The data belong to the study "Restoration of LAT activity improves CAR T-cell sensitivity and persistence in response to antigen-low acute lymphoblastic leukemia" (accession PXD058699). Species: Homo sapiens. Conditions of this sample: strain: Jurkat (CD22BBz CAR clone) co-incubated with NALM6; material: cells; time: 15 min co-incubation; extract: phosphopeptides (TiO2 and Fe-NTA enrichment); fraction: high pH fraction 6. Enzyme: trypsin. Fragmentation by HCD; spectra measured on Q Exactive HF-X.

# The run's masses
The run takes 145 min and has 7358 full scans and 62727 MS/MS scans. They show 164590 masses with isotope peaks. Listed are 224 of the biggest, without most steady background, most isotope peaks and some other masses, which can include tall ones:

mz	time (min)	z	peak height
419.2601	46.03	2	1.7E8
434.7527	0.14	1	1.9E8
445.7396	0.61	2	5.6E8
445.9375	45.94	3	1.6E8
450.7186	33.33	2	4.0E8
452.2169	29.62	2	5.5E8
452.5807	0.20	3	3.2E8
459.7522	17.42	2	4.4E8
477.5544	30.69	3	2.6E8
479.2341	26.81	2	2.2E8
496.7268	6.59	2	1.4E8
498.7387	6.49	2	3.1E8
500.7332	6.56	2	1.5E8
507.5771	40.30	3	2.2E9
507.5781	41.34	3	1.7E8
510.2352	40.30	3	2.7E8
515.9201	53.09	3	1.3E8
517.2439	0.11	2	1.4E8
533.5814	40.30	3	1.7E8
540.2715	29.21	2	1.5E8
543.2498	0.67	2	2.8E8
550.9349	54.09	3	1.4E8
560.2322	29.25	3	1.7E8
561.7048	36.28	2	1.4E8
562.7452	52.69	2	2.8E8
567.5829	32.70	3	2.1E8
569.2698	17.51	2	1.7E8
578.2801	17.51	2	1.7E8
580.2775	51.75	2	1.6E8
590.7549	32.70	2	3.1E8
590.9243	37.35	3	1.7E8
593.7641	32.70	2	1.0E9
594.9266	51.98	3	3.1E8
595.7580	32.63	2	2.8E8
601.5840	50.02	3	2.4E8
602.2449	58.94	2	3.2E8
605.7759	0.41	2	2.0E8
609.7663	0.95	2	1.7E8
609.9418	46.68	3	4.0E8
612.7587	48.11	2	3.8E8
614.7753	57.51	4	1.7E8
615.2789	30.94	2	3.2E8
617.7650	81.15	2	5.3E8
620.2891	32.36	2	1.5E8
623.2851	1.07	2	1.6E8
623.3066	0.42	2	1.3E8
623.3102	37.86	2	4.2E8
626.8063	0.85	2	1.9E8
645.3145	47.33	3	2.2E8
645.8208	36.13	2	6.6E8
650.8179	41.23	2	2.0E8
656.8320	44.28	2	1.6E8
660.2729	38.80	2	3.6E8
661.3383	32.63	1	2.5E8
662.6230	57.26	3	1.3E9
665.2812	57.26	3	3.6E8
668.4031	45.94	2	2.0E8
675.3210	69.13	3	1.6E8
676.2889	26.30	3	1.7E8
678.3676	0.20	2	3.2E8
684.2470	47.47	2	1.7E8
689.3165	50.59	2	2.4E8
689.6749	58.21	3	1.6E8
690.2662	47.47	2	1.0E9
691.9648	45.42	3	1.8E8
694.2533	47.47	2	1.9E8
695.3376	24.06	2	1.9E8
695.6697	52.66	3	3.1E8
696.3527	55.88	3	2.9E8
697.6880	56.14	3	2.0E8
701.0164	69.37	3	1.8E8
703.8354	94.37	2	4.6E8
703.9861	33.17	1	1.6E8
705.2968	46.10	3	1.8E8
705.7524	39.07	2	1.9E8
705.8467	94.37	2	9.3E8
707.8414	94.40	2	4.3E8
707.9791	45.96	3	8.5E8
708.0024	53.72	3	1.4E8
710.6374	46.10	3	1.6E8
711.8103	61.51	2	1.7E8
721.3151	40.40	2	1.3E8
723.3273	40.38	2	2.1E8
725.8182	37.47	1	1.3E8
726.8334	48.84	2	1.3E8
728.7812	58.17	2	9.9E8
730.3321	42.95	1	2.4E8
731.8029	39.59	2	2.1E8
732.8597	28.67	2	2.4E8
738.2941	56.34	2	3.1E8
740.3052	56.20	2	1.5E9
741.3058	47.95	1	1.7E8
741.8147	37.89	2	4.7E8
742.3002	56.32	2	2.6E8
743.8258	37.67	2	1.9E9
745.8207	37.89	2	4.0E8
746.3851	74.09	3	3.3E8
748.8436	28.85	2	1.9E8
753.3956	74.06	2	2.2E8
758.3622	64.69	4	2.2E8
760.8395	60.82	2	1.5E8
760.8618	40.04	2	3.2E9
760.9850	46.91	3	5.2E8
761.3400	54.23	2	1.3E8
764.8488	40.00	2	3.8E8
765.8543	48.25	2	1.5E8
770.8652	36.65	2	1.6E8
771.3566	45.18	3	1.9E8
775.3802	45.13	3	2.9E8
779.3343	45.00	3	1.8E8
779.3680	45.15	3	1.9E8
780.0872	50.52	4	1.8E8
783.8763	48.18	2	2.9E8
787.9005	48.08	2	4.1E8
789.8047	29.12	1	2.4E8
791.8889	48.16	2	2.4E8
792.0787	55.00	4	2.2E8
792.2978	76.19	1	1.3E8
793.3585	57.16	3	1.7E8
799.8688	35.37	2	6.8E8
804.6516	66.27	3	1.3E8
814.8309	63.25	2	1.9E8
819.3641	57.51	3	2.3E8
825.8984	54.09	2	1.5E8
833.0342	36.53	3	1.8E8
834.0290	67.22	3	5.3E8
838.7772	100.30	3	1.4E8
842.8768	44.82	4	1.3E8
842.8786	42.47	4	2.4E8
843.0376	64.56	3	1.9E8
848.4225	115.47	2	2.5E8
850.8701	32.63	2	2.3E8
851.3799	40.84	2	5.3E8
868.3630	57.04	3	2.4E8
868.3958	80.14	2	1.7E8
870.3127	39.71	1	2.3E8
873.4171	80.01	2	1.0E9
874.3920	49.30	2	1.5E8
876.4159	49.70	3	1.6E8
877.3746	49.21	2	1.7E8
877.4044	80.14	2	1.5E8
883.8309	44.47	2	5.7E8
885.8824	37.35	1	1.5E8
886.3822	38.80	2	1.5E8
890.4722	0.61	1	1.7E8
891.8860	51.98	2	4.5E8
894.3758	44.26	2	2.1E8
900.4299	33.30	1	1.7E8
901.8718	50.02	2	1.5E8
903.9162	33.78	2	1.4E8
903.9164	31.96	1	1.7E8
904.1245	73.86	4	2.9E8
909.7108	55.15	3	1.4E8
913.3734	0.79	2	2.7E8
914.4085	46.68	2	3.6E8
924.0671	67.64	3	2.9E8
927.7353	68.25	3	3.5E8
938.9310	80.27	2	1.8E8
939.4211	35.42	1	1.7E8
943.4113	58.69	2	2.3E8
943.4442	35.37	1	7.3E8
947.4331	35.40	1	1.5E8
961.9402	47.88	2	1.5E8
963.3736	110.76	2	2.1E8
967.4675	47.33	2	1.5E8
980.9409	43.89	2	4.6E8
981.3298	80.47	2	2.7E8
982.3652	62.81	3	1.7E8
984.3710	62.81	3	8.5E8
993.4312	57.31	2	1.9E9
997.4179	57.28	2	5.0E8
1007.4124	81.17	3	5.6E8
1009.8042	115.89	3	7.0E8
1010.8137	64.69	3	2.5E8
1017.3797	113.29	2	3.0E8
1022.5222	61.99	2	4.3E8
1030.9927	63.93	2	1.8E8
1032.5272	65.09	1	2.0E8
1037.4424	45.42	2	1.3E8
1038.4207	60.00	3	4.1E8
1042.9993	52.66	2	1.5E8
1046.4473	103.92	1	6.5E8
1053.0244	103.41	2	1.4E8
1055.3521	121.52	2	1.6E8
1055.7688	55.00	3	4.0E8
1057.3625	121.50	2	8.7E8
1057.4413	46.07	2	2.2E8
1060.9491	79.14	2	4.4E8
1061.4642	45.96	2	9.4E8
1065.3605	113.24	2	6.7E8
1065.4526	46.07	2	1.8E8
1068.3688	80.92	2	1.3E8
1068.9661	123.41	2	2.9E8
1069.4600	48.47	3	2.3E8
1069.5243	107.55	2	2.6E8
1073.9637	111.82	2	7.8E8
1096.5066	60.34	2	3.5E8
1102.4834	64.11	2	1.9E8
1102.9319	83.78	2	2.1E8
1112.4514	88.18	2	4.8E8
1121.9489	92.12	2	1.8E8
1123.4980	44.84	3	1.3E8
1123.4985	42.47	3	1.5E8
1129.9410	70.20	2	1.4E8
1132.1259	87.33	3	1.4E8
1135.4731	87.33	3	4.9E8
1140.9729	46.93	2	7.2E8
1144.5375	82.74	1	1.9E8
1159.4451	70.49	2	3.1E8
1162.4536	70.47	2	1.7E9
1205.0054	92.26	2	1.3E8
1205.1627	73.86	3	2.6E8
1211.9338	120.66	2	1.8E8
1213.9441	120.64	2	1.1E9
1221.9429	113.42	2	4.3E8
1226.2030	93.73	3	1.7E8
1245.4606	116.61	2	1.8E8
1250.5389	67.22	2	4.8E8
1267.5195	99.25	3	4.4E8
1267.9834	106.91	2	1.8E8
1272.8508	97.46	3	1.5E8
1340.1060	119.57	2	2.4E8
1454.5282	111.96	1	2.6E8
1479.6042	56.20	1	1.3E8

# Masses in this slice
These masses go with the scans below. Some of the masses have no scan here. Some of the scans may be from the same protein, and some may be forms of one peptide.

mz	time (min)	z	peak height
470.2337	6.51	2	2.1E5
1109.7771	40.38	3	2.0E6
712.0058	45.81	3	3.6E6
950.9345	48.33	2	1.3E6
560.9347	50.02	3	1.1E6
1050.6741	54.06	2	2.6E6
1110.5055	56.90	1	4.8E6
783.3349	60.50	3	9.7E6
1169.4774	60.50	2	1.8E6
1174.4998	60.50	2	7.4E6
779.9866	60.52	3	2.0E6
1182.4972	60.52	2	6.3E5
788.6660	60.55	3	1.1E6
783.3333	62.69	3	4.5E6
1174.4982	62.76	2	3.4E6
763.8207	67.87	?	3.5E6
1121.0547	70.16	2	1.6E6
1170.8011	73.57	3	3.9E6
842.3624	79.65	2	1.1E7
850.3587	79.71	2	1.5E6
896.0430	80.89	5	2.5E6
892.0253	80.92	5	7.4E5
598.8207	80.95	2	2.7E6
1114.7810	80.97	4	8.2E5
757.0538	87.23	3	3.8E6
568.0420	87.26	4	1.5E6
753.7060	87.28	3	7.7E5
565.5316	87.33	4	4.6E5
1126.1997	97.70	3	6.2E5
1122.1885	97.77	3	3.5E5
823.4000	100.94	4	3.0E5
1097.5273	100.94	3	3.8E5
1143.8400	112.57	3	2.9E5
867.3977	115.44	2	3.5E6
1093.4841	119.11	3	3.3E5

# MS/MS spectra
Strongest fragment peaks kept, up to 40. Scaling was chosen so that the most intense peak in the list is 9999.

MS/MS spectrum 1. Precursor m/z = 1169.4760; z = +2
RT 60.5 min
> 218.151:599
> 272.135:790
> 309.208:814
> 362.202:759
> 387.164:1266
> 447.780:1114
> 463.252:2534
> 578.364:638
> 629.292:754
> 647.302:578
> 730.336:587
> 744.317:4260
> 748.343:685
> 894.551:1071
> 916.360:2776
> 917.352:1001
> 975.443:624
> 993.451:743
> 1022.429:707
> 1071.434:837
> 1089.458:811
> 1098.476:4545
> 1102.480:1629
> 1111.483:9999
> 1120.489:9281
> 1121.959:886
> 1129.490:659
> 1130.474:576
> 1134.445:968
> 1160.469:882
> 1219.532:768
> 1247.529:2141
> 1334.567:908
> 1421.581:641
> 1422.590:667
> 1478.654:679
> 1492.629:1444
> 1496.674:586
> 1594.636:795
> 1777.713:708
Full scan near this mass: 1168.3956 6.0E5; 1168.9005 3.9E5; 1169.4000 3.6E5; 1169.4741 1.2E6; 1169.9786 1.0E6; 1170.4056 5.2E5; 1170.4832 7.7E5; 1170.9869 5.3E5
Peaks accounted for: y2 (218.15), y4 (362.20), y5 (463.25), y9 (917.35), y14 (1422.59), y16 (1594.64), b2 (272.14), b3 (387.16), b5 (629.29), b6 (744.32), b8 (916.36), b10 (1134.45), b11 (1247.53), b12 (1334.57), b13 (1421.58), b14 (1492.63), y7-98 (647.30), y8-98 (748.34), y11-98 (993.45), y16-98 (1496.67), b17-98 (1777.71), a11 (1219.53), precursor-98^2+ (1120.49), precursor-18^2+ (1160.47)
Candidate sequences:
* RDDIEDGDSMISSATS[+79.9663]DTGSAK - 0.90
* RDDIEDGDSMISSAT[+79.9663]SDTGSAK - 0.10
The fragments leave the site open.

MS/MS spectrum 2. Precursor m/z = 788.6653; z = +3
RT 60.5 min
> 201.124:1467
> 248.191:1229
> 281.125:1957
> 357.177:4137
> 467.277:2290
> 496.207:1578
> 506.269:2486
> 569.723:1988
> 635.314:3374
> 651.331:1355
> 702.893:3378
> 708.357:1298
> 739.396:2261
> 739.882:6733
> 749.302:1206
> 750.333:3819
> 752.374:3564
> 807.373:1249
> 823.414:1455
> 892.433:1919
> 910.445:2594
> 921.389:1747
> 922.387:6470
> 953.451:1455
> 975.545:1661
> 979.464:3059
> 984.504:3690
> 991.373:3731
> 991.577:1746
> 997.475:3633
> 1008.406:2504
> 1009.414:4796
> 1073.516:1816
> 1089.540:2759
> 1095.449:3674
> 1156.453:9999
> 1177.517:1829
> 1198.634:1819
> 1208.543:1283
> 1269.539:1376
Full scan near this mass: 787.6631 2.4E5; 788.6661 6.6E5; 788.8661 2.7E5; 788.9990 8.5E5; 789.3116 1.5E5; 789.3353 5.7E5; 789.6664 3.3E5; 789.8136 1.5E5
Peaks accounted for: y5 (467.28), y7 (749.30), y9 (921.39), y10 (1008.41), y11 (1095.45), y12 (1208.54), b4 (506.27), b5 (635.31), b6 (750.33), b7 (807.37), b8 (922.39), b9 (1009.41), b10 (1156.45), b11 (1269.54), y7-98 (651.33), y8-98 (752.37), y9-98 (823.41), y10-98 (910.45), y11-98 (997.48), b9-18^2+ (496.21), b10-18^2+ (569.72), int(IS) (201.12)
Candidate sequences:
* R[+6.0201]DDIEDGDSM[+15.9949]ISSATS[+79.9663]DTGSAK[+4.0251] - 0.90

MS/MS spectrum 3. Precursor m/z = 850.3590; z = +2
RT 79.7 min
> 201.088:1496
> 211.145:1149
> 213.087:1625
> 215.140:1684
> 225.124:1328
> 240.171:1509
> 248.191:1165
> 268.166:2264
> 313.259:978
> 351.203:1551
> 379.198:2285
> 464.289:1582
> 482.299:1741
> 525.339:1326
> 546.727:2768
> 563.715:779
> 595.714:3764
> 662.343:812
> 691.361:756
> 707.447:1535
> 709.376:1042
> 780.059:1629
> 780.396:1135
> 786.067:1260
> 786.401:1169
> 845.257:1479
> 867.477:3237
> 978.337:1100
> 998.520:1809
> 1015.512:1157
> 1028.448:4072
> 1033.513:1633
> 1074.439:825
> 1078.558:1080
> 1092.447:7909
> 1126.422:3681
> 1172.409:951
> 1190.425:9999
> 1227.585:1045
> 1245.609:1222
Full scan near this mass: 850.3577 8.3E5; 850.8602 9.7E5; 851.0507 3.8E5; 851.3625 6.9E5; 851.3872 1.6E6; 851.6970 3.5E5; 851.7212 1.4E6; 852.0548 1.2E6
Peaks accounted for: y2 (248.19), y8 (978.34), y10 (1190.43), y10^2+ (595.71), y10-98 (1092.45), y10-64 (1126.42), y10-18 (1172.41), y10-98^2+ (546.73), y10-64^2+ (563.72), b2-18 (225.12), b4-18 (379.20), a2 (215.14), int(PL) (211.15), int(PD) (213.09), int(LGP) (268.17)
Candidate sequences:
* ELGPLPDDDDM[+15.9949]AS[+79.9663]PK[+4.0251] - 0.60

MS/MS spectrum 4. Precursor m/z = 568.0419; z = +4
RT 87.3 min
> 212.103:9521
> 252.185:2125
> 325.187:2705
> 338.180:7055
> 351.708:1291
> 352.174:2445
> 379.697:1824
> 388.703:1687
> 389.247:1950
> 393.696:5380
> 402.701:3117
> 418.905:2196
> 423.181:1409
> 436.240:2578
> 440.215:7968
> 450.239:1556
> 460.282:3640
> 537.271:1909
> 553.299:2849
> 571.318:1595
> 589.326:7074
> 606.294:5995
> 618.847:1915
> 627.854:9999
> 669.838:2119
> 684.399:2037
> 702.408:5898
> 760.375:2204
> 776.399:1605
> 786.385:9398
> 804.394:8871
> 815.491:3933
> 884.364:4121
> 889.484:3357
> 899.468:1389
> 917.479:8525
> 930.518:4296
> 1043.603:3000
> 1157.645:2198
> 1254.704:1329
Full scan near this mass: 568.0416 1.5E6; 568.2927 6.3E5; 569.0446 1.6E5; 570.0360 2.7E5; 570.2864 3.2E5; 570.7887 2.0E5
Peaks accounted for: y2 (252.19), y3 (389.25), y4 (460.28), y5 (589.33), y6 (702.41), y6^2+ (351.71), y7 (815.49), y8 (930.52), y9 (1043.60), y10 (1157.65), y11 (1254.70), y11^2+ (627.85), y11^3+ (418.91), y12^2+ (684.40), b5 (537.27), y5-18 (571.32), y11-18^2+ (618.85), b6-98 (606.29), b7-98^2+ (352.17), b8-98 (804.39), b8-18 (884.36), b8-98^2+ (402.70), b9-98 (917.48), int(PN) (212.10), int(IPN) (325.19), int(PNLD) (440.22), int(R[+6.0201]ESA) (450.24), int(PNLDL) (553.30)
Candidate sequences:
* SR[+6.0201]ESAS[+79.9663]PTIPNLDLLEAHTK[+4.0251] - 0.98

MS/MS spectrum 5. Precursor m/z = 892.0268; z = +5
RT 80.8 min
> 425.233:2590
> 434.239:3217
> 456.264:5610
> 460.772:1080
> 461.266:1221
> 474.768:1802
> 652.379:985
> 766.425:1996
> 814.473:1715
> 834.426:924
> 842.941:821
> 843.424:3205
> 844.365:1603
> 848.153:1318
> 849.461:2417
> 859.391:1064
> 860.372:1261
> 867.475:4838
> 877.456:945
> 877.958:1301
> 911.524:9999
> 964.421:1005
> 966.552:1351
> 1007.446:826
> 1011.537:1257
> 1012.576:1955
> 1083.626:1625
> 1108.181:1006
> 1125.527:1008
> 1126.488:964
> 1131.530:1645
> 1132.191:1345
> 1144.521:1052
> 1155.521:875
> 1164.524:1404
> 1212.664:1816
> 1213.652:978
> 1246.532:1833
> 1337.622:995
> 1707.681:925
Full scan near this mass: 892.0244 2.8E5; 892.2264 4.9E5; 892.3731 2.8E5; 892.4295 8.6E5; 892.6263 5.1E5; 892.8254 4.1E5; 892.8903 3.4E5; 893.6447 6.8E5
Peaks accounted for: y7 (814.47), y8 (911.52), y8^2+ (456.26), y9 (1012.58), y10 (1083.63), y11 (1212.66), b6 (652.38), b7 (766.43), b8 (867.48), b8^2+ (434.24), b9 (966.55), b8-18 (849.46), b8-18^2+ (425.23), b9-18^2+ (474.77)
Candidate sequences:
* AVRPEVNTVASSDEVC[+57.0215]DGDREKEEPPS[+79.9663]PIEATPPQSLLEK - 0.40
* AVRPEVNTVAS[+79.9663]SDEVC[+57.0215]DGDREKEEPPSPIEATPPQSLLEK - 0.10
* AVRPEVNTVASS[+79.9663]DEVC[+57.0215]DGDREKEEPPSPIEATPPQSLLEK - 0.10
The fragments leave the site open.

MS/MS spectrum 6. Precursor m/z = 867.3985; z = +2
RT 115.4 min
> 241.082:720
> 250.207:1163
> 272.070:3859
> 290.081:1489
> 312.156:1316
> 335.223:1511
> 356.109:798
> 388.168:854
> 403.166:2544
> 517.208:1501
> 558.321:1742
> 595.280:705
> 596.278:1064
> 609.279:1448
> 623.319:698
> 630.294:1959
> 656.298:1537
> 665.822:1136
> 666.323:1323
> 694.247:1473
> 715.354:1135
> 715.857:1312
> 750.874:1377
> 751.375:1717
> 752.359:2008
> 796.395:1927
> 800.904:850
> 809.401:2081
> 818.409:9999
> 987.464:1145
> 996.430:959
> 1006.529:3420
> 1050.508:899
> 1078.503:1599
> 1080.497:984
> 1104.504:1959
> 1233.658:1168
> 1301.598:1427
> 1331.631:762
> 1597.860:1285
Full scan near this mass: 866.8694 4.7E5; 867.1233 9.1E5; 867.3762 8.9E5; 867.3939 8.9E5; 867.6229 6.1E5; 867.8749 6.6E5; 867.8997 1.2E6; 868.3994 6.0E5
Peaks accounted for: y5 (666.32), y11^2+ (623.32), b2-18 (241.08), b3-18 (356.11)
Candidate sequences:
* EEDDGLSGKHSM[+15.9949]RTR - 0.25
* SC[+57.0215]INLPT[+79.9663]VLPGS[+79.9663]PSK[+4.0251] - 0.15
* S[+79.9663]C[+57.0215]INLPTVLPGS[+79.9663]PSK[+4.0251] - 0.10

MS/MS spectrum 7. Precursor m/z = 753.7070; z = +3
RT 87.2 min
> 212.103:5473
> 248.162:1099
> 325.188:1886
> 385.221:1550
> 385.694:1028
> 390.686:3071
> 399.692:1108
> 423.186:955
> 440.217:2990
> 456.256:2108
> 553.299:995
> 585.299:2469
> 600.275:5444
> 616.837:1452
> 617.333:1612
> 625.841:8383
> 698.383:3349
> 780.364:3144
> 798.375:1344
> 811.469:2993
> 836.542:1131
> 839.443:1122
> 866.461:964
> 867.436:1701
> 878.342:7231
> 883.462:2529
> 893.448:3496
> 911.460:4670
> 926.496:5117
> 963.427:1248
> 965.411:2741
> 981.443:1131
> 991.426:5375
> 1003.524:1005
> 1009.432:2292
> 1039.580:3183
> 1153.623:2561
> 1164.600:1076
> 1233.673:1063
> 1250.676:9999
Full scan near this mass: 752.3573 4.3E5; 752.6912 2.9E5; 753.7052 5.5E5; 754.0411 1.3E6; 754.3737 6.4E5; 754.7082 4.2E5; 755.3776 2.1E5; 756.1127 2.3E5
Peaks accounted for: y2 (248.16), y3 (385.22), y4 (456.26), y5 (585.30), y6 (698.38), y7 (811.47), y8 (926.50), y9 (1039.58), y10 (1153.62), y11 (1250.68), y11^2+ (625.84), b9 (1009.43), y11-18^2+ (616.84), y11-17^2+ (617.33), b6-98 (600.28), b8-98 (798.38), b8-18 (878.34), b8-98^2+ (399.69), b9-98 (911.46), b9-18 (991.43), a9 (981.44), int(PN) (212.10), int(IPN) (325.19), int(PNLD) (440.22), int(PNLDL) (553.30)
Candidate sequences:
* SRESAS[+79.9663]PTIPNLDLLEAHTK - 0.85
* SRES[+79.9663]ASPTIPNLDLLEAHTK - 0.10
The fragments leave the site open.

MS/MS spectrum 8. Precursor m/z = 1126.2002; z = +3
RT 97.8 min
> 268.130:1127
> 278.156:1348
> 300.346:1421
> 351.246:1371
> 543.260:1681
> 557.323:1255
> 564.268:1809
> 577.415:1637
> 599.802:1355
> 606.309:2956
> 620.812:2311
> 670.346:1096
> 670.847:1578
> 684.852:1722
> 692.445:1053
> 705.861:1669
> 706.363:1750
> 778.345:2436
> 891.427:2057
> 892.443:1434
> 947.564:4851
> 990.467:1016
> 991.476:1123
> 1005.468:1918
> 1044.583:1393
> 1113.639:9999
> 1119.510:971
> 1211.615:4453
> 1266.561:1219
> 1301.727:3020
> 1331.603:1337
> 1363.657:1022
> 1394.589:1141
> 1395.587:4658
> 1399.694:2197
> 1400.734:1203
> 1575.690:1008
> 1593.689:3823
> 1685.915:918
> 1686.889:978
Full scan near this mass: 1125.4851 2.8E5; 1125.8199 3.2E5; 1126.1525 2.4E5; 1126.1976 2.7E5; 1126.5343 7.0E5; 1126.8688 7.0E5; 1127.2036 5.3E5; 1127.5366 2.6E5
Peaks accounted for: y3 (351.25), y5 (577.42), y6 (692.45), y9 (947.56), y11 (1211.62), y11^2+ (606.31), y13 (1399.69), y17^2+ (892.44), b2 (278.16), b7 (778.35), b8 (891.43), b9 (1005.47), b11 (1119.51), b12 (1266.56), b13 (1395.59), b15 (1593.69), y11-98 (1113.64), y11-98^2+ (557.32), y13-98 (1301.73), y17-98 (1685.92), b15-18 (1575.69)
Candidate sequences:
* R[+6.0201]DPSSNDINGGM[+15.9949]EPTPSTVSTPS[+79.9663]PSADLLGLR[+6.0201] - 0.90

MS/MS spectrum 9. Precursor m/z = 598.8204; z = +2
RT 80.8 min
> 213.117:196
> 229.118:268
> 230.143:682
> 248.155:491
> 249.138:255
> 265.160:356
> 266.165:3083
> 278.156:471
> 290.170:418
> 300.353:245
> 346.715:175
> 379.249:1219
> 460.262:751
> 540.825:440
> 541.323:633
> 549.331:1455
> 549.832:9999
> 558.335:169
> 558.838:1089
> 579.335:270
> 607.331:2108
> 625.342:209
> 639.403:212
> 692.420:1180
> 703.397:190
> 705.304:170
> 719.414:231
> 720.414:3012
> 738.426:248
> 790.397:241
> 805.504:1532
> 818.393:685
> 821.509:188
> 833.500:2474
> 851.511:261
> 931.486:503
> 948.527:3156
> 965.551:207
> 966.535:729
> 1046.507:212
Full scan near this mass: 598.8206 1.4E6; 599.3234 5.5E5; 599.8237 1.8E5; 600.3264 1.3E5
Peaks accounted for: y2 (266.17), y3 (379.25), y5 (639.40), b2 (278.16), b5 (705.30), b6 (818.39), b8 (1046.51), y2-18 (248.16), y2-17 (249.14), y7-98 (821.51), b4-98 (460.26), b5-98 (607.33), b6-98 (720.41), b7-98 (833.50), b8-98 (948.53), a6 (790.40), precursor-98^2+ (549.83), int(DL) (229.12)
Candidate sequences:
* R[+6.0201]DLS[+79.9663]FLLDK[+4.0251] - 0.99

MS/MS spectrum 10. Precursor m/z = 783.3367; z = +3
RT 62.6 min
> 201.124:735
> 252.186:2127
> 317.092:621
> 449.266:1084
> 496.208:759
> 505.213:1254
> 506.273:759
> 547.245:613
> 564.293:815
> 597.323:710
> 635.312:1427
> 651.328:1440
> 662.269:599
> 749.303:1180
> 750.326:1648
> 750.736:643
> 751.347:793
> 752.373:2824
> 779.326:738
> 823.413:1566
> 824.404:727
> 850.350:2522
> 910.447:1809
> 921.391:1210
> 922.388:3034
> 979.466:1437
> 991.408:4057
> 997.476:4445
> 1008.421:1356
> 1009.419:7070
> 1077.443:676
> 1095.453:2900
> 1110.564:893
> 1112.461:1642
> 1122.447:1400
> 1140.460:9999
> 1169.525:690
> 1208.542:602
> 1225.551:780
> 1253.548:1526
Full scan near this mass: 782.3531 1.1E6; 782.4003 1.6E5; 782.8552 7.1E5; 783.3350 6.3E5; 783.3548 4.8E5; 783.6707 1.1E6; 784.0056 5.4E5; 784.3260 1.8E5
Relative to scan 2, this peptide measures about 15.99 Da lighter. The peaks in common include scan 2's b5, b8, b9, y7, y9, y10, y11 and y12. Moved by the same mass: that scan's b10 to 1140.46, b11 to 1253.55.
Peaks accounted for: y5 (547.25), y6 (662.27), y7 (749.30), y8 (850.35), y9 (921.39), y10 (1008.42), y11 (1095.45), y12 (1208.54), b4 (506.27), b5 (635.31), b8 (922.39), b9 (1009.42), b9^2+ (505.21), b10 (1140.46), b11 (1253.55), y5-98 (449.27), y6-98 (564.29), y7-98 (651.33), y8-98 (752.37), y9-98 (823.41), y10-98 (910.45), y11-98 (997.48), y11-18 (1077.44), y12-98 (1110.56), b9-18 (991.41), b9-18^2+ (496.21), b10-18 (1122.45), a10 (1112.46), a11 (1225.55), int(IS) (201.12)
Candidate sequences:
* R[+6.0201]DDIEDGDSMISSATSDTGS[+79.9663]AK[+4.0251] - 0.70
* R[+6.0201]DDIEDGDSMISSATSDT[+79.9663]GSAK[+4.0251] - 0.30
The fragments leave the site open.

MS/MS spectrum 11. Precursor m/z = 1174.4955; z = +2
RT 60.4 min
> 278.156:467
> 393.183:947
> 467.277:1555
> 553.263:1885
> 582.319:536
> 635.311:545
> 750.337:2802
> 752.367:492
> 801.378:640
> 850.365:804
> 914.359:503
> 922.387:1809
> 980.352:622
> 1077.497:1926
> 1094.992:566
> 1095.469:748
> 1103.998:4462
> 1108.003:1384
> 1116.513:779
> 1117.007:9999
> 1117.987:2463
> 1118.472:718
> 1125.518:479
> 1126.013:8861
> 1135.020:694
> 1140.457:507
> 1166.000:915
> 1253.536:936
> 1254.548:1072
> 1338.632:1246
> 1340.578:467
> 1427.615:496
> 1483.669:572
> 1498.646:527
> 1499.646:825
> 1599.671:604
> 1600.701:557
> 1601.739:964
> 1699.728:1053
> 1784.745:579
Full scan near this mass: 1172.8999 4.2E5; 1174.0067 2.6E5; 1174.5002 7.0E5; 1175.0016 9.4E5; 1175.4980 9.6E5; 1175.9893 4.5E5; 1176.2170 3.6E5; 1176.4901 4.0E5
Against scan 2, this peptide measures about 16.00 Da lighter. Shared peaks include scan 2's b5, b6, b8 and y5. Moved by the same mass: that scan's b10 to 1140.46, b11 to 1253.54.
Peaks accounted for: y5 (467.28), b2 (278.16), b3 (393.18), b5 (635.31), b6 (750.34), b8 (922.39), b10 (1140.46), b11 (1253.54), b12 (1340.58), b13 (1427.62), b14 (1498.65), y8-98 (752.37), precursor-98^2+ (1125.52), precursor-17^2+ (1166.00), b11 13C (1254.55), b14 13C (1499.65)
Candidate sequences:
* R[+6.0201]DDIEDGDSMISSATS[+79.9663]DTGSAK[+4.0251] - 0.75
* R[+6.0201]DDIEDGDSMISSAT[+79.9663]SDTGSAK[+4.0251] - 0.20
The fragments leave the site open.

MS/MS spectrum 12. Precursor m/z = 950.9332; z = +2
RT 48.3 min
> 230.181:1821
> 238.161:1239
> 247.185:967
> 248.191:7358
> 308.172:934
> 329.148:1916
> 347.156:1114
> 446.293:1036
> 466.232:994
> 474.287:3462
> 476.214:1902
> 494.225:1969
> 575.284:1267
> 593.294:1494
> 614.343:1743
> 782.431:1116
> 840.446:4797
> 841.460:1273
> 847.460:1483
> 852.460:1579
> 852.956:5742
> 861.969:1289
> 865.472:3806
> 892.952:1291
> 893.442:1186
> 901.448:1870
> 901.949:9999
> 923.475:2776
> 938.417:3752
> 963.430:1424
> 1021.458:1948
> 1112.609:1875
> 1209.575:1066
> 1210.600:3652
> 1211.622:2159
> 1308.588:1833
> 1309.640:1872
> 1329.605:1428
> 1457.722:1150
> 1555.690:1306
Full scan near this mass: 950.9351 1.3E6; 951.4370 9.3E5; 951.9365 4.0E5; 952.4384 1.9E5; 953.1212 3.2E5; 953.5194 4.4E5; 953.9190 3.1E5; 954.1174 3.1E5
Peaks accounted for: y2 (248.19), y4 (474.29), y8 (938.42), b4 (347.16), b5 (494.23), b6 (593.29), b8 (782.43), y2-18 (230.18), y6-98 (614.34), y8-98 (840.45), y9-98 (1021.46), y11-98 (1210.60), b4-18 (329.15), b5-18 (476.21), b6-18 (575.28), b9-98 (865.47), b13-98 (1329.61), b15-98 (1555.69), a5 (466.23), precursor-98^2+ (901.95)
Candidate sequences:
* TSSAFVGK[+4.0251]T[+79.9663]PEAS[+79.9663]PEPK[+4.0251] - 0.99

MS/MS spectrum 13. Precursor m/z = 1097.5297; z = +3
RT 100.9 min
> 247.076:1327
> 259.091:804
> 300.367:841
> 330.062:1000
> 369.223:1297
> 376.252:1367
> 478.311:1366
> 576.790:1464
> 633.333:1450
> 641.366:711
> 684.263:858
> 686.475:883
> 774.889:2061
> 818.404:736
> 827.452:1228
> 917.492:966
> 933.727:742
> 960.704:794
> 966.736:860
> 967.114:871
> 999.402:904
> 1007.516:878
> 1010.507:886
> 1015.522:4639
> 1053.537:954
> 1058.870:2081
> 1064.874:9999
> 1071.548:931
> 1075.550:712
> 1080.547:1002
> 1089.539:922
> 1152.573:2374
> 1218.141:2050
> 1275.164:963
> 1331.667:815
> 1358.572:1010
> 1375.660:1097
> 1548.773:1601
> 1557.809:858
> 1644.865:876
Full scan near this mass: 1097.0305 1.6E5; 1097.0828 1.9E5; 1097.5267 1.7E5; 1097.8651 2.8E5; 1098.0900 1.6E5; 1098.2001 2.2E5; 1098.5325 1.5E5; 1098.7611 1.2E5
Peaks accounted for: y4 (478.31), y5 (641.37), y6 (827.45), y8 (1015.52), y9 (1152.57), y9^2+ (576.79), y10^2+ (633.33), y13 (1548.77), y13^2+ (774.89), y14^2+ (818.40), y21^2+ (1218.14), y22^2+ (1275.16), b15-98 (1557.81), b21-98^2+ (1089.54), precursor-98^3+ (1064.87)
Candidate sequences:
* S[+79.9663]GSTESLNPR[+6.0201]PQTTISPADLHGMWYPTVR[+6.0201] - 0.35
* SGS[+79.9663]TESLNPR[+6.0201]PQTTISPADLHGMWYPTVR[+6.0201] - 0.20
* SGSTES[+79.9663]LNPR[+6.0201]PQTTISPADLHGMWYPTVR[+6.0201] - 0.20
* SGST[+79.9663]ESLNPR[+6.0201]PQTTISPADLHGMWYPTVR[+6.0201] - 0.15
The fragments leave the site open.

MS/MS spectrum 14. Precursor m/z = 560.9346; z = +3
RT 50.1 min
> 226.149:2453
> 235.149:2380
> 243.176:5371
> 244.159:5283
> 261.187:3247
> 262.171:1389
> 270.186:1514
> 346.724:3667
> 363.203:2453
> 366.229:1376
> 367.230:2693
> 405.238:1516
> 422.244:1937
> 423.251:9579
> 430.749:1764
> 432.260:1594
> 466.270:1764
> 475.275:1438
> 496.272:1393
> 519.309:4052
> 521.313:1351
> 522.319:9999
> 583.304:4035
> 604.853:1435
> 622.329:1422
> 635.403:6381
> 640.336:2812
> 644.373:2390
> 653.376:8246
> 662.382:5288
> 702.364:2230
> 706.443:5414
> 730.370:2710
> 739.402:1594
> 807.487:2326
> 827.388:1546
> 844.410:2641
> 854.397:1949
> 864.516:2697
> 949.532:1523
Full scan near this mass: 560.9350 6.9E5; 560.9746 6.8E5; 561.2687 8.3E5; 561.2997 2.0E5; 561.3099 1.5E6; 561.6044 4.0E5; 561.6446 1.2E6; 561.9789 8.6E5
Peaks accounted for: b2 (270.19), b6 (640.34), b7 (739.40), y3-98 (367.23), y4-98 (496.27), y5-98 (583.30), y6-98 (730.37), y7-98 (844.41), b6-18 (622.33)
Candidate sequences:
* K[+4.0251]HPDASVNFSEFS[+79.9663]K[+4.0251] - 0.85

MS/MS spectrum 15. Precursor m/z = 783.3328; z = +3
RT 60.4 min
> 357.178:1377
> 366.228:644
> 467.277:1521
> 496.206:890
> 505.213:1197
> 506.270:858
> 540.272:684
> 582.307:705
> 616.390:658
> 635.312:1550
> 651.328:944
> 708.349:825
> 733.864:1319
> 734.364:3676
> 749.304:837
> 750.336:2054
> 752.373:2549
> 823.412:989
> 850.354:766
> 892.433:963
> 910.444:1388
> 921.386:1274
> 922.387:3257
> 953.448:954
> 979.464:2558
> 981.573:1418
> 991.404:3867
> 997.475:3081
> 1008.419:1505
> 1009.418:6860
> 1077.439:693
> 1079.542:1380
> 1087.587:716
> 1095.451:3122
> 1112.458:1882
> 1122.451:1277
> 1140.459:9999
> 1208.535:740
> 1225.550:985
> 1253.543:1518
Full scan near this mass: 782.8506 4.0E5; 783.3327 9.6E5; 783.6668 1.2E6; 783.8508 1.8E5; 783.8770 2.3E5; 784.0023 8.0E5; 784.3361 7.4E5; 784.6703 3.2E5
Relative to scan 2, the neutral mass is about 16.00 Da lighter. The peaks in common include that scan's b8, b9, y5, y7, y9, y10, y11 and y12. Moved by the same mass: scan 2's b10 to 1140.46, b11 to 1253.54.
Peaks accounted for: y4 (366.23), y5 (467.28), y6 (582.31), y7 (749.30), y8 (850.35), y9 (921.39), y10 (1008.42), y11 (1095.45), y12 (1208.54), b4 (506.27), b5 (635.31), b6 (750.34), b8 (922.39), b9 (1009.42), b9^2+ (505.21), b10 (1140.46), b11 (1253.54), y7-98 (651.33), y8-98 (752.37), y9-98 (823.41), y10-98 (910.44), y11-98 (997.48), y11-18 (1077.44), b9-18 (991.40), b9-18^2+ (496.21), b10-18 (1122.45), a10 (1112.46), a11 (1225.55)
Candidate sequences:
* R[+6.0201]DDIEDGDSMISSATS[+79.9663]DTGSAK[+4.0251] - 0.95

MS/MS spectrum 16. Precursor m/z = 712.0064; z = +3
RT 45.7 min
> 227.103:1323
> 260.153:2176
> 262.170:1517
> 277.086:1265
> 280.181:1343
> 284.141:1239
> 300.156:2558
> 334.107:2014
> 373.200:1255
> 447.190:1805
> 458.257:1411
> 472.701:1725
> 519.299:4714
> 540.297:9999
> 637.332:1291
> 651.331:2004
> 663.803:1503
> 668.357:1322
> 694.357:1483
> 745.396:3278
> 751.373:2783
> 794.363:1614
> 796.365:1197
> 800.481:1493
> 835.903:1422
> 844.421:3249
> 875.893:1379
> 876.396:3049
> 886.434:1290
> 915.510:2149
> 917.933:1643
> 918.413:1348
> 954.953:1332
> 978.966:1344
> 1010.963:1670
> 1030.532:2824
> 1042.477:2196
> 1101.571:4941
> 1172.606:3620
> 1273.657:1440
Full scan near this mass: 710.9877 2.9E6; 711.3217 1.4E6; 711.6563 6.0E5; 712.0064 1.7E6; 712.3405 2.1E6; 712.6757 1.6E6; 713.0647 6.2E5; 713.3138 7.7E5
Peaks accounted for: y2 (280.18), y4 (540.30), y5 (668.36), y6 (800.48), y7 (915.51), y7^2+ (458.26), y8 (1030.53), y9 (1101.57), y10 (1172.61), y11 (1273.66), y11^2+ (637.33), y12^2+ (694.36), y13^2+ (751.37), y14^2+ (844.42), y15^2+ (917.93), y17^2+ (1010.96), b3 (300.16), b4 (447.19), y2-18 (262.17), y5-17 (651.33), y14-17^2+ (835.90), y17-64^2+ (978.97), int(EM[+15.9949]) (277.09), int(GEM[+15.9949]) (334.11)
Candidate sequences:
* LGEM[+15.9949]WNNTAADDK[+4.0251]QPYEK[+4.0251] - 0.99

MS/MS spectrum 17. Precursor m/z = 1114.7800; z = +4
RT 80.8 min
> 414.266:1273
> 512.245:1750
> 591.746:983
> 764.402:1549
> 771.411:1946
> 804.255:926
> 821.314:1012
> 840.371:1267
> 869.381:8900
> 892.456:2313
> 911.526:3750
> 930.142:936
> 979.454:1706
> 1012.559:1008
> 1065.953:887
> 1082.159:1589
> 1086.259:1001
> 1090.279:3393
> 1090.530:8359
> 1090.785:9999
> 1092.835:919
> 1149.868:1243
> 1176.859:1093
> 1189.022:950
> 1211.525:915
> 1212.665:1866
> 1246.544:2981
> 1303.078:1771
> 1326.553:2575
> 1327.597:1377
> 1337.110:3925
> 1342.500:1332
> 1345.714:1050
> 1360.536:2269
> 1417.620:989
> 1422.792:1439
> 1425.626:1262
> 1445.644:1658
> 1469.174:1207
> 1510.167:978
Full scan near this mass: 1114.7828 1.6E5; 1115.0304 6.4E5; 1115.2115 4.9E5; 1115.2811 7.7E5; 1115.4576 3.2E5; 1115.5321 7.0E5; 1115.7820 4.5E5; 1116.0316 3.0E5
Peaks accounted for: y8 (911.53), y9 (1012.56), y11 (1212.67), y13 (1422.79), y16^2+ (892.46), b24^2+ (1337.11), b29^3+ (1082.16), b26-17^2+ (1425.63), precursor-98^4+ (1090.28), precursor-98^4+ 13C (1090.53), precursor-98^4+ 13C2 (1090.79)
Candidate sequences:
* AVRPEVNTVASSDEVC[+57.0215]DGDREKEEPPS[+79.9663]PIEATPPQSLLEK - 0.55

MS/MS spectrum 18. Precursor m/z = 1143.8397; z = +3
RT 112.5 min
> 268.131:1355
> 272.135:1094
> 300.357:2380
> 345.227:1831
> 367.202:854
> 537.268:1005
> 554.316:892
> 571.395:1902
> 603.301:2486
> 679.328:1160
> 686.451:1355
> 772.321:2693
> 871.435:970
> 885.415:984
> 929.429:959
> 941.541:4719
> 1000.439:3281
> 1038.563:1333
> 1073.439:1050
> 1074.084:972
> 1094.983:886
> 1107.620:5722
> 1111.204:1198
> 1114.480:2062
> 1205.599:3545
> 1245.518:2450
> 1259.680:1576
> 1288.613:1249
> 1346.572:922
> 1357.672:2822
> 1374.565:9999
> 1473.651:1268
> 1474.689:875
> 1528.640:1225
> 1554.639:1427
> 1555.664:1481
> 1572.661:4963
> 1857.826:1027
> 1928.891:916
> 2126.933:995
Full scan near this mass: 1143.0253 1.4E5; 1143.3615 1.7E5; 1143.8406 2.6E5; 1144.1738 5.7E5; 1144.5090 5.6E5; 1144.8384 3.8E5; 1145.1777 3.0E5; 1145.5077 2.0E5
Peaks accounted for: y3 (345.23), y5 (571.40), y9 (941.54), y11 (1205.60), y11^2+ (603.30), y13 (1473.65), y17^2+ (929.43), b2 (272.14), b7 (772.32), b8 (885.42), b9 (1000.44), b11 (1114.48), b12 (1245.52), b13 (1374.57), b15 (1572.66), b18 (1857.83), y11-98 (1107.62), y11-98^2+ (554.32), y12-18 (1288.61), y14-17 (1555.66), b15-18 (1554.64), b21-98 (2126.93), a13 (1346.57)
Candidate sequences:
* RDPSSNDIN[+0.9840]GGMEPTPSTVS[+79.9663]TPS[+79.9663]PSADLLGLR - 0.90

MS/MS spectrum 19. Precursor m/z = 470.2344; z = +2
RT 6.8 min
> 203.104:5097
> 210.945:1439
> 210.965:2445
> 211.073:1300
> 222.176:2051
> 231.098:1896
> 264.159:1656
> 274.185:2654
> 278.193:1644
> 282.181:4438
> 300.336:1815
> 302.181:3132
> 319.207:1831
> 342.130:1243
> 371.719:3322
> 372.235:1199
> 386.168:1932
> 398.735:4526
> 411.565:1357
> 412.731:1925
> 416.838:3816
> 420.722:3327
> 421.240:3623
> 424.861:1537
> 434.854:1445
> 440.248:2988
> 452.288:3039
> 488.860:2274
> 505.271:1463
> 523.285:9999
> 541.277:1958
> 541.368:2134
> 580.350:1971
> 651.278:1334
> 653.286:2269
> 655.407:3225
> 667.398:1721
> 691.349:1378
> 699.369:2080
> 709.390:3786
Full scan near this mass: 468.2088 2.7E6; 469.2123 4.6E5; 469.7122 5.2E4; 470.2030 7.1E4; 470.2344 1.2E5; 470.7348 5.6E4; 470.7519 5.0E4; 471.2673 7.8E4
Peaks accounted for: y2 (222.18), y4 (440.25), b2 (319.21), y5-98 (523.29), y6-98 (655.41), b2-17 (302.18), b6-98 (691.35), b6-18^2+ (386.17), precursor-98^2+ (421.24)
Candidate sequences:
* WK[+4.0251]T[+79.9663]MSAK[+4.0251] - 0.85
* WK[+4.0251]TMS[+79.9663]AK[+4.0251] - 0.15
The fragments leave the site open.

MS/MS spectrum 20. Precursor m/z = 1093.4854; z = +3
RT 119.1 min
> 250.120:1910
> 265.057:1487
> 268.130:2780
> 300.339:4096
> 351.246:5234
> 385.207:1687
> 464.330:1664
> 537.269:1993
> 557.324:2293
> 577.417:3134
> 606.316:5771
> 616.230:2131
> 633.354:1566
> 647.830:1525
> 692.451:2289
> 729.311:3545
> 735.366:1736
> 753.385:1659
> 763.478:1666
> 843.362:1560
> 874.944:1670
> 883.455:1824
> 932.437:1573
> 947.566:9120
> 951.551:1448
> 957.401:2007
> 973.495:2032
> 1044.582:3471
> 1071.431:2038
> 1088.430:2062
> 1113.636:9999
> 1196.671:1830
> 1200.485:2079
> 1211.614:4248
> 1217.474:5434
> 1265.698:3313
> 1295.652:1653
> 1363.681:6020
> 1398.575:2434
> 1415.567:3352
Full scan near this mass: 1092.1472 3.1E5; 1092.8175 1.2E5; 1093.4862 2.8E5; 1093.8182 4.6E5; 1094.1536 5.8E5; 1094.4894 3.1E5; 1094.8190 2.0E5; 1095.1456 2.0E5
Peaks accounted for: y3 (351.25), y4 (464.33), y5 (577.42), y6 (692.45), y7 (763.48), y9 (947.57), y11 (1211.61), y11^2+ (606.32), y17^2+ (932.44), b6 (616.23), b7 (729.31), b8 (843.36), b10 (957.40), b11 (1088.43), b12 (1217.47), b14 (1415.57), y11-98 (1113.64), y11-98^2+ (557.32), y12-98^2+ (647.83), y17-98^2+ (883.46), b14-17 (1398.58), int(PS[+79.9663]) (265.06), int(PSTV) (385.21)
Candidate sequences:
* DPSSNDINGGMEPTPSTVST[+79.9663]PS[+79.9663]PSADLLGLR[+6.0201] - 0.35
* DPSSNDINGGMEPTPST[+79.9663]VSTPS[+79.9663]PSADLLGLR[+6.0201] - 0.25
* DPSSNDINGGMEPTPSTVS[+79.9663]TPS[+79.9663]PSADLLGLR[+6.0201] - 0.20
* DPSSNDINGGMEPTPS[+79.9663]TVSTPS[+79.9663]PSADLLGLR[+6.0201] - 0.15
The fragments leave the site open.

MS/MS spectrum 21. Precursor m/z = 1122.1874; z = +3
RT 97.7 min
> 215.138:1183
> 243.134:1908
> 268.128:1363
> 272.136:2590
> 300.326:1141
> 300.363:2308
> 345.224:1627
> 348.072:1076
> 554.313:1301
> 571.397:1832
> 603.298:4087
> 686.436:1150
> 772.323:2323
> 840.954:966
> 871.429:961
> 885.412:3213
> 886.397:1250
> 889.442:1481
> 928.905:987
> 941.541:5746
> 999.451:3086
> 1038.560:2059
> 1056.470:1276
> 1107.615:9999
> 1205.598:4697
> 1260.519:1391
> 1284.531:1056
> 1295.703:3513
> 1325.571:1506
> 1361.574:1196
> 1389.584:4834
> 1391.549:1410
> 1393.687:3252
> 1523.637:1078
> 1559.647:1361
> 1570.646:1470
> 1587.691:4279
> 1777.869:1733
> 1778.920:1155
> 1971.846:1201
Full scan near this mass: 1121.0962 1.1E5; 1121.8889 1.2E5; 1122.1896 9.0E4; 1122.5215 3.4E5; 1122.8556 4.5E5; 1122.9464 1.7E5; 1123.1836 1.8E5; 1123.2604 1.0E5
Compared with scan 18, the neutral mass is about 64.96 Da lighter. Shared peaks include scan 18's b2, b7, b8, y3, y5, y9, y11 and y11^2+.
Peaks accounted for: y3 (345.22), y5 (571.40), y9 (941.54), y11 (1205.60), y11^2+ (603.30), y13 (1393.69), y17 (1777.87), y17^2+ (889.44), b2 (272.14), b7 (772.32), b8 (885.41), b9 (999.45), b10 (1056.47), b12 (1260.52), b13 (1389.58), b15 (1587.69), b17^2+ (886.40), b19 (1971.85), y11-98 (1107.62), y11-98^2+ (554.31), y13-98 (1295.70), b13-64 (1325.57), b15-17 (1570.65), a13 (1361.57)
Candidate sequences:
* RDPSSNDINGGM[+15.9949]EPTPSTVSTPS[+79.9663]PSADLLGLR - 0.90

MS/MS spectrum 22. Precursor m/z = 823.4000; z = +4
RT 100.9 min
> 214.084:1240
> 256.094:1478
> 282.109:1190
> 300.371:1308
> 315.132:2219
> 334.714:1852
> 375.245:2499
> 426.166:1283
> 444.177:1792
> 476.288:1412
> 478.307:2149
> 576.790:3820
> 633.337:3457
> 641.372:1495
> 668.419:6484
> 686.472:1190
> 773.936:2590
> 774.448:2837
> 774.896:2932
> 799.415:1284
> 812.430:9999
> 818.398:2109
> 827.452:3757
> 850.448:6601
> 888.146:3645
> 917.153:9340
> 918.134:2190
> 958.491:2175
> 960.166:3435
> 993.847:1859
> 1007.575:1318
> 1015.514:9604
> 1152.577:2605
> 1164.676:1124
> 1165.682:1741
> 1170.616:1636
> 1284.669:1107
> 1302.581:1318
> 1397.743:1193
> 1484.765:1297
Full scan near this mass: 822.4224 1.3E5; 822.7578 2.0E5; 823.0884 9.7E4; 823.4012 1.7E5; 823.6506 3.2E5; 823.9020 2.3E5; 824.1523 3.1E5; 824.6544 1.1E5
Peaks accounted for: y4 (478.31), y5 (641.37), y6 (827.45), y7 (958.49), y8 (1015.51), y9 (1152.58), y9^2+ (576.79), y10^2+ (633.34), y13^2+ (774.90), y14^2+ (818.40), y21^3+ (812.43), y22^3+ (850.45), y23^3+ (888.15), y24^3+ (917.15), y25^3+ (960.17), y26^3+ (993.85), b3-98 (214.08), b4-98 (315.13), b5-98 (444.18)
Candidate sequences:
* SGS[+79.9663]TESLNPR[+6.0201]PQTTISPADLHGMWYPTVR[+6.0201] - 0.25
* S[+79.9663]GSTESLNPR[+6.0201]PQTTISPADLHGMWYPTVR[+6.0201] - 0.15
* SGSTESLNPR[+6.0201]PQTTIS[+79.9663]PADLHGMWYPTVR[+6.0201] - 0.15
* SGSTES[+79.9663]LNPR[+6.0201]PQTTISPADLHGMWYPTVR[+6.0201] - 0.15
The fragments leave the site open.

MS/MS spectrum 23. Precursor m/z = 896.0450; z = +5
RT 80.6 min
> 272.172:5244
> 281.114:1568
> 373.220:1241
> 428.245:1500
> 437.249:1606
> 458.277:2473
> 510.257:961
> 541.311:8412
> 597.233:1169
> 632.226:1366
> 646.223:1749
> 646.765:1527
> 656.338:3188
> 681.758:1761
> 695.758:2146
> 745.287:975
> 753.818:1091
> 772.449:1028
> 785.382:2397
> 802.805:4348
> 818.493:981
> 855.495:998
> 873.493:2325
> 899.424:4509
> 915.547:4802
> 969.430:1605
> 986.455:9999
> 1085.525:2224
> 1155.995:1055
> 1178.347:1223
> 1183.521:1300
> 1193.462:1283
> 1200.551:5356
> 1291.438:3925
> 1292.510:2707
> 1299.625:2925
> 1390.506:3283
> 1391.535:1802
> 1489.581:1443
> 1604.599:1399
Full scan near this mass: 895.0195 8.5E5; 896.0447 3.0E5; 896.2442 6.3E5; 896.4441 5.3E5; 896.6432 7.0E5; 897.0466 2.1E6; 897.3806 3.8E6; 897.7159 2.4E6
Peaks accounted for: y7 (818.49), y8 (915.55), y8^2+ (458.28), b7 (772.45), b8 (873.49), b8^2+ (437.25), b20^2+ (1085.53), b8-18^2+ (428.25)
Candidate sequences:
* AVR[+6.0201]PEVNTVASSDEVC[+57.0215]DGDR[+6.0201]EK[+4.0251]EEPPSPIEAT[+79.9663]PPQSLLEK[+4.0251] - 0.25
* AVR[+6.0201]PEVNTVASSDEVC[+57.0215]DGDR[+6.0201]EK[+4.0251]EEPPS[+79.9663]PIEATPPQSLLEK[+4.0251] - 0.25
The fragments leave the site open.

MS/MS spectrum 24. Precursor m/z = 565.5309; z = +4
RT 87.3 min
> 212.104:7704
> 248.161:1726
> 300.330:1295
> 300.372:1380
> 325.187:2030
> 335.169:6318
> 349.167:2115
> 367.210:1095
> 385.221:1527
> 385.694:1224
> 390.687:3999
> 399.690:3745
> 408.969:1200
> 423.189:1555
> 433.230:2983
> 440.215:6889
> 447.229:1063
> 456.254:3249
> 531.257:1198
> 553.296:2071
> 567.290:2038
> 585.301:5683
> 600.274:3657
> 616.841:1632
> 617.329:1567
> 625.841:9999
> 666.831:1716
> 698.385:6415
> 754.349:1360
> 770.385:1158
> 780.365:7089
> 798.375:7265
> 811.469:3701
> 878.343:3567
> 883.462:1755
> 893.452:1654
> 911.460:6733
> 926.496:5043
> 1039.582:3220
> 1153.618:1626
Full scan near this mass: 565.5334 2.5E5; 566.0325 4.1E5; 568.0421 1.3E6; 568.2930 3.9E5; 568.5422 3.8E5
The same neutral mass as scan 7, at another charge and at about the same time. Shared peaks include that scan's y4, y5, y6, y7, y8, y9, y10 and y11^2+.
Peaks accounted for: y2 (248.16), y3 (385.22), y4 (456.25), y5 (585.30), y6 (698.39), y7 (811.47), y8 (926.50), y9 (1039.58), y10 (1153.62), y11^2+ (625.84), b5 (531.26), y3-18 (367.21), y5-18 (567.29), y11-18^2+ (616.84), y11-17^2+ (617.33), b6-98 (600.27), b7-98^2+ (349.17), b8-98 (798.38), b8-18 (878.34), b8-98^2+ (399.69), b9-98 (911.46), int(PN) (212.10), int(IPN) (325.19), int(PNLD) (440.22), int(PNLDL) (553.30)
Candidate sequences:
* SRESAS[+79.9663]PTIPNLDLLEAHTK - 0.95

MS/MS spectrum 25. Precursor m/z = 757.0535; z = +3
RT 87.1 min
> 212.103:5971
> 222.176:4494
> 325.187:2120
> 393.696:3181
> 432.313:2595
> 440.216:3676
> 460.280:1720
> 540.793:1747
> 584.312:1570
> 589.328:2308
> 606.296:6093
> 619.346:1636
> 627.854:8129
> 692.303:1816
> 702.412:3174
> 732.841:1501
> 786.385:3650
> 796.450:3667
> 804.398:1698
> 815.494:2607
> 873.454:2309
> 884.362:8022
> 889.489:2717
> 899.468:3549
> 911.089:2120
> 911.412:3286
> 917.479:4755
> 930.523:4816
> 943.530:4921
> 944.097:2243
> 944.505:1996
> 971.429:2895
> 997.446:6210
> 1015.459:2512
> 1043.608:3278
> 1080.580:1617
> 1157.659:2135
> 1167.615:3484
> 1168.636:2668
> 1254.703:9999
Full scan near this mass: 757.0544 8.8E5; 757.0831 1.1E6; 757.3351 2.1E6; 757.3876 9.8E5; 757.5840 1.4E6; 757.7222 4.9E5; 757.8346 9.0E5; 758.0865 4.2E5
Same neutral mass as scan 4, in a different charge state and at about the same time. The peaks in common include scan 4's y5, y6, y7, y8, y9, y10, y11 and y11^2+.
Peaks accounted for: y4 (460.28), y5 (589.33), y6 (702.41), y7 (815.49), y8 (930.52), y9 (1043.61), y10 (1157.66), y11 (1254.70), y11^2+ (627.85), b9 (1015.46), y11-17^2+ (619.35), b6-98 (606.30), b8-98 (804.40), b8-18 (884.36), b9-98 (917.48), b9-18 (997.45), int(PN) (212.10), int(IPN) (325.19), int(PNLD) (440.22)
Candidate sequences:
* SR[+6.0201]ESAS[+79.9663]PTIPNLDLLEAHTK[+4.0251] - 0.85
* SR[+6.0201]ES[+79.9663]ASPTIPNLDLLEAHTK[+4.0251] - 0.10
The fragments leave the site open.

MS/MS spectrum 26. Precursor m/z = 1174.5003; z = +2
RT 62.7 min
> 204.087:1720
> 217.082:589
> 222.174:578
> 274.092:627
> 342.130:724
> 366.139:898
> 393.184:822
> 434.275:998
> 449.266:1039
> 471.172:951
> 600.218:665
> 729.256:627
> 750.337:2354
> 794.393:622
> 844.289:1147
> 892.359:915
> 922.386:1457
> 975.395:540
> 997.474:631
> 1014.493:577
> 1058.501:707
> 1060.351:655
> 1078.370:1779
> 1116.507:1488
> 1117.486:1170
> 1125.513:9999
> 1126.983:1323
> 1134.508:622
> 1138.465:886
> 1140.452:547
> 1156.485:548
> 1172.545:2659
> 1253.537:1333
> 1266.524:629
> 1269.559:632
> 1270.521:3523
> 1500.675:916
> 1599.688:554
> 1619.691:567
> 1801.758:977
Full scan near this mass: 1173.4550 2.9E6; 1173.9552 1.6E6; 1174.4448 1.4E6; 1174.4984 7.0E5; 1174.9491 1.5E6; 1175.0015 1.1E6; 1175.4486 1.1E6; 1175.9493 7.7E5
Same neutral mass as scan 15, in a different charge state, but 2 min later. A modification may sit on another residue here, which would move the fragments between the two sites. The peaks in common include that scan's b6, b8, b10 and b11.
Peaks accounted for: y2 (222.17), b3 (393.18), b6 (750.34), b8 (922.39), b10 (1140.45), b11 (1253.54), b15 (1599.69), b17 (1801.76), y5-98 (449.27), y11-98 (997.47), y16-98 (1500.68), b17-18^2+ (892.36), precursor-98^2+ (1125.51), int(DT) (217.08)
Candidate sequences:
* R[+6.0201]DDIEDGDSMISSATSDTGS[+79.9663]AK[+4.0251] - 0.60
* R[+6.0201]DDIEDGDSMISSATSDT[+79.9663]GSAK[+4.0251] - 0.25
The fragments leave the site open.

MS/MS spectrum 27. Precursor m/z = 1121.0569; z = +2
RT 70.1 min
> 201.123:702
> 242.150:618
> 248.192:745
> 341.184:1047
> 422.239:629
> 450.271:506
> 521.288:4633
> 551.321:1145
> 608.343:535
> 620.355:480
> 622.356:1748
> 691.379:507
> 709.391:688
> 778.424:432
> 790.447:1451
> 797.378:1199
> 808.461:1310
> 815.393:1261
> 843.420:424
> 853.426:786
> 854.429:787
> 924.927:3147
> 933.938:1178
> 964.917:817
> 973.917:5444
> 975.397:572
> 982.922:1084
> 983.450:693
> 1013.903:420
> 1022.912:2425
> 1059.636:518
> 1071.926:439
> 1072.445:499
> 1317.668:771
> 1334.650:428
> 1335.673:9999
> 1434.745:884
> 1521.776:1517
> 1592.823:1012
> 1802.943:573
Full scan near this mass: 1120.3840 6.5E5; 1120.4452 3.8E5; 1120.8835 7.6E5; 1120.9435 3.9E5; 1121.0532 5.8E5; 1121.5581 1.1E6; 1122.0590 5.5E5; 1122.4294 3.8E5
Peaks accounted for: y5 (521.29), y6 (620.36), y8 (778.42), y14 (1335.67), y15 (1434.75), y16 (1521.78), y17 (1592.82), y19 (1802.94), b2 (201.12), y14-18 (1317.67), b4-98 (341.18), b6-98 (551.32), b7-98 (622.36), b8-98 (709.39), b9-98 (808.46)
Candidate sequences:
* TVGT[+79.9663]PIASVPGSTNTGTVPGSEK[+4.0251] - 0.85
* T[+79.9663]VGTPIASVPGSTNTGTVPGSEK[+4.0251] - 0.05
The fragments leave the site open.

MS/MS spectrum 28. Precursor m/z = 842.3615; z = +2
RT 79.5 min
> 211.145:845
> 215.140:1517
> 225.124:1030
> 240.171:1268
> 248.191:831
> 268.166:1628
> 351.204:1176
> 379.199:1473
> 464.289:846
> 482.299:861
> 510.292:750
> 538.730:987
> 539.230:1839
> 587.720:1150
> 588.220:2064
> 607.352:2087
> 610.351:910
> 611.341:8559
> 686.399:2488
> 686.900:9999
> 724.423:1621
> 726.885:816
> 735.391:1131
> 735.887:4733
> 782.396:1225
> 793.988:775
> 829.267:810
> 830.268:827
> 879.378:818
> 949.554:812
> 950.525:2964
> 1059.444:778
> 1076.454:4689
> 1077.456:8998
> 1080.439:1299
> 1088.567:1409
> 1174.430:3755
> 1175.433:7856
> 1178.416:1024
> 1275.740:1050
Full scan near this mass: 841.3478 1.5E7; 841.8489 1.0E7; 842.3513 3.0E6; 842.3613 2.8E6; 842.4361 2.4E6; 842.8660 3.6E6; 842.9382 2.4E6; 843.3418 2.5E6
Peaks accounted for: y2 (248.19), y10 (1174.43), y10^2+ (587.72), b5 (510.29), b6 (607.35), y10-98 (1076.45), y10-98^2+ (538.73), b2-18 (225.12), b4-18 (379.20), a2 (215.14), a5 (482.30), int(LGP) (268.17)
Candidate sequences:
* ELGPLPDDDDMAS[+79.9663]PK[+4.0251] - 0.60

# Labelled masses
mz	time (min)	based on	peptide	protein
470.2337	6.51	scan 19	WK[+4.0251]T[+79.9663]MSAK[+4.0251] (site uncertain)	HMGB1 (or a close relative)
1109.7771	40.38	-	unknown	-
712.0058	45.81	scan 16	LGEM[+15.9949]WNNTAADDK[+4.0251]QPYEK[+4.0251]	HMGB1
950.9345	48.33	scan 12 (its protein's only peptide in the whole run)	TSSAFVGK[+4.0251]T[+79.9663]PEAS[+79.9663]PEPK[+4.0251]	PSMD1 (rests on one peptide)
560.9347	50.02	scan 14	K[+4.0251]HPDASVNFSEFS[+79.9663]K[+4.0251]	HMGB1
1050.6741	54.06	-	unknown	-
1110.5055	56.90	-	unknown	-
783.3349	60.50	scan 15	R[+6.0201]DDIEDGDSMISSATS[+79.9663]DTGSAK[+4.0251]	PBRM1
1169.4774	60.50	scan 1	RDDIEDGDSMISSATS[+79.9663]DTGSAK (site uncertain)	PBRM1
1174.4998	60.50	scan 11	R[+6.0201]DDIEDGDSMISSATS[+79.9663]DTGSAK[+4.0251] (site uncertain)	PBRM1
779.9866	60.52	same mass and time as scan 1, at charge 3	RDDIEDGDSMISSATS[+79.9663]DTGSAK (site uncertain)	PBRM1
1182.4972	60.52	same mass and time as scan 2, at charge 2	R[+6.0201]DDIEDGDSM[+15.9949]ISSATS[+79.9663]DTGSAK[+4.0251]	PBRM1
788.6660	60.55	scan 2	R[+6.0201]DDIEDGDSM[+15.9949]ISSATS[+79.9663]DTGSAK[+4.0251]	PBRM1
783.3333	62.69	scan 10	R[+6.0201]DDIEDGDSMISSATSDTGS[+79.9663]AK[+4.0251] (site uncertain)	PBRM1
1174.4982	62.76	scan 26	R[+6.0201]DDIEDGDSMISSATSDTGS[+79.9663]AK[+4.0251] (site uncertain)	PBRM1
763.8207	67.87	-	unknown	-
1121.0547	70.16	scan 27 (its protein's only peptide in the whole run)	TVGT[+79.9663]PIASVPGSTNTGTVPGSEK[+4.0251] (site uncertain)	PSMD1 (rests on one peptide)
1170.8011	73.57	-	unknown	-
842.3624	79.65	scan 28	ELGPLPDDDDMAS[+79.9663]PK[+4.0251] (uncertain)	PBRM1, if the peptide is right
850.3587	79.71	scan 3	ELGPLPDDDDM[+15.9949]AS[+79.9663]PK[+4.0251] (uncertain)	PBRM1, if the peptide is right
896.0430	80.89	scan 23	AVR[+6.0201]PEVNTVASSDEVC[+57.0215]DGDR[+6.0201]EK[+4.0251]EEPPSPIEAT[+79.9663]PPQSLLEK[+4.0251] (only a guess)	PHF2, if the peptide is right
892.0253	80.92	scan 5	AVRPEVNTVASSDEVC[+57.0215]DGDREKEEPPS[+79.9663]PIEATPPQSLLEK (only a guess)	PHF2, if the peptide is right
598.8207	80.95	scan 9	R[+6.0201]DLS[+79.9663]FLLDK[+4.0251]	PHF2
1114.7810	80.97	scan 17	AVRPEVNTVASSDEVC[+57.0215]DGDREKEEPPS[+79.9663]PIEATPPQSLLEK (uncertain)	PHF2, if the peptide is right
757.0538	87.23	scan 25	SR[+6.0201]ESAS[+79.9663]PTIPNLDLLEAHTK[+4.0251] (site uncertain)	PHF2
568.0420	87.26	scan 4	SR[+6.0201]ESAS[+79.9663]PTIPNLDLLEAHTK[+4.0251]	PHF2
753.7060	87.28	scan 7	SRESAS[+79.9663]PTIPNLDLLEAHTK (site uncertain)	PHF2
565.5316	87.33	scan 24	SRESAS[+79.9663]PTIPNLDLLEAHTK	PHF2
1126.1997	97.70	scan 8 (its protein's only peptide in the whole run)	R[+6.0201]DPSSNDINGGM[+15.9949]EPTPSTVSTPS[+79.9663]PSADLLGLR[+6.0201]	AP2A1 (rests on one peptide)
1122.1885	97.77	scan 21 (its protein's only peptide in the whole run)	RDPSSNDINGGM[+15.9949]EPTPSTVSTPS[+79.9663]PSADLLGLR	AP2A1 (rests on one peptide)
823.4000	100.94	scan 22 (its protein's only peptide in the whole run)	SGS[+79.9663]TESLNPR[+6.0201]PQTTISPADLHGMWYPTVR[+6.0201] (only a guess)	COG3, if the peptide is right (rests on one peptide)
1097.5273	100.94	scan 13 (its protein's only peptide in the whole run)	S[+79.9663]GSTESLNPR[+6.0201]PQTTISPADLHGMWYPTVR[+6.0201] (site uncertain)	COG3 (rests on one peptide)
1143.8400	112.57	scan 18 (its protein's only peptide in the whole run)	RDPSSNDIN[+0.9840]GGMEPTPSTVS[+79.9663]TPS[+79.9663]PSADLLGLR	AP2A1 (rests on one peptide)
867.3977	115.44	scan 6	EEDDGLSGKHSM[+15.9949]RTR (only a guess)	-
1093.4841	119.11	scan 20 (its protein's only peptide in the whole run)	DPSSNDINGGMEPTPSTVST[+79.9663]PS[+79.9663]PSADLLGLR[+6.0201] (site uncertain)	AP2A1 (rests on one peptide)

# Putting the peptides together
- Scans 4, 7, 9, 24 and 25: 2 peptides of Lysine-specific demethylase PHF2 (PHF2, O75151). These scans cover residues 534-553 and 702-710 of its 1096 residues. Scans 5, 17 and 23 may belong here too.
- Scans 8, 18, 20 and 21: 2 peptides of AP-2 complex subunit alpha-1 (AP2A1, O95782). These scans cover residues 633-664 of its 977 residues.
- Scans 12 and 27: 2 peptides of 26S proteasome non-ATPase regulatory subunit 1 (PSMD1, Q99460). These scans cover residues 270-292 and 303-319 of its 953 residues.
- Scans 14, 16 and 19: 3 peptides of High mobility group protein B1 (HMGB1, P09429). These scans cover residues 30-43, 49-55 and 129-146 of its 215 residues. 1 of the peptides could also come from a close relative.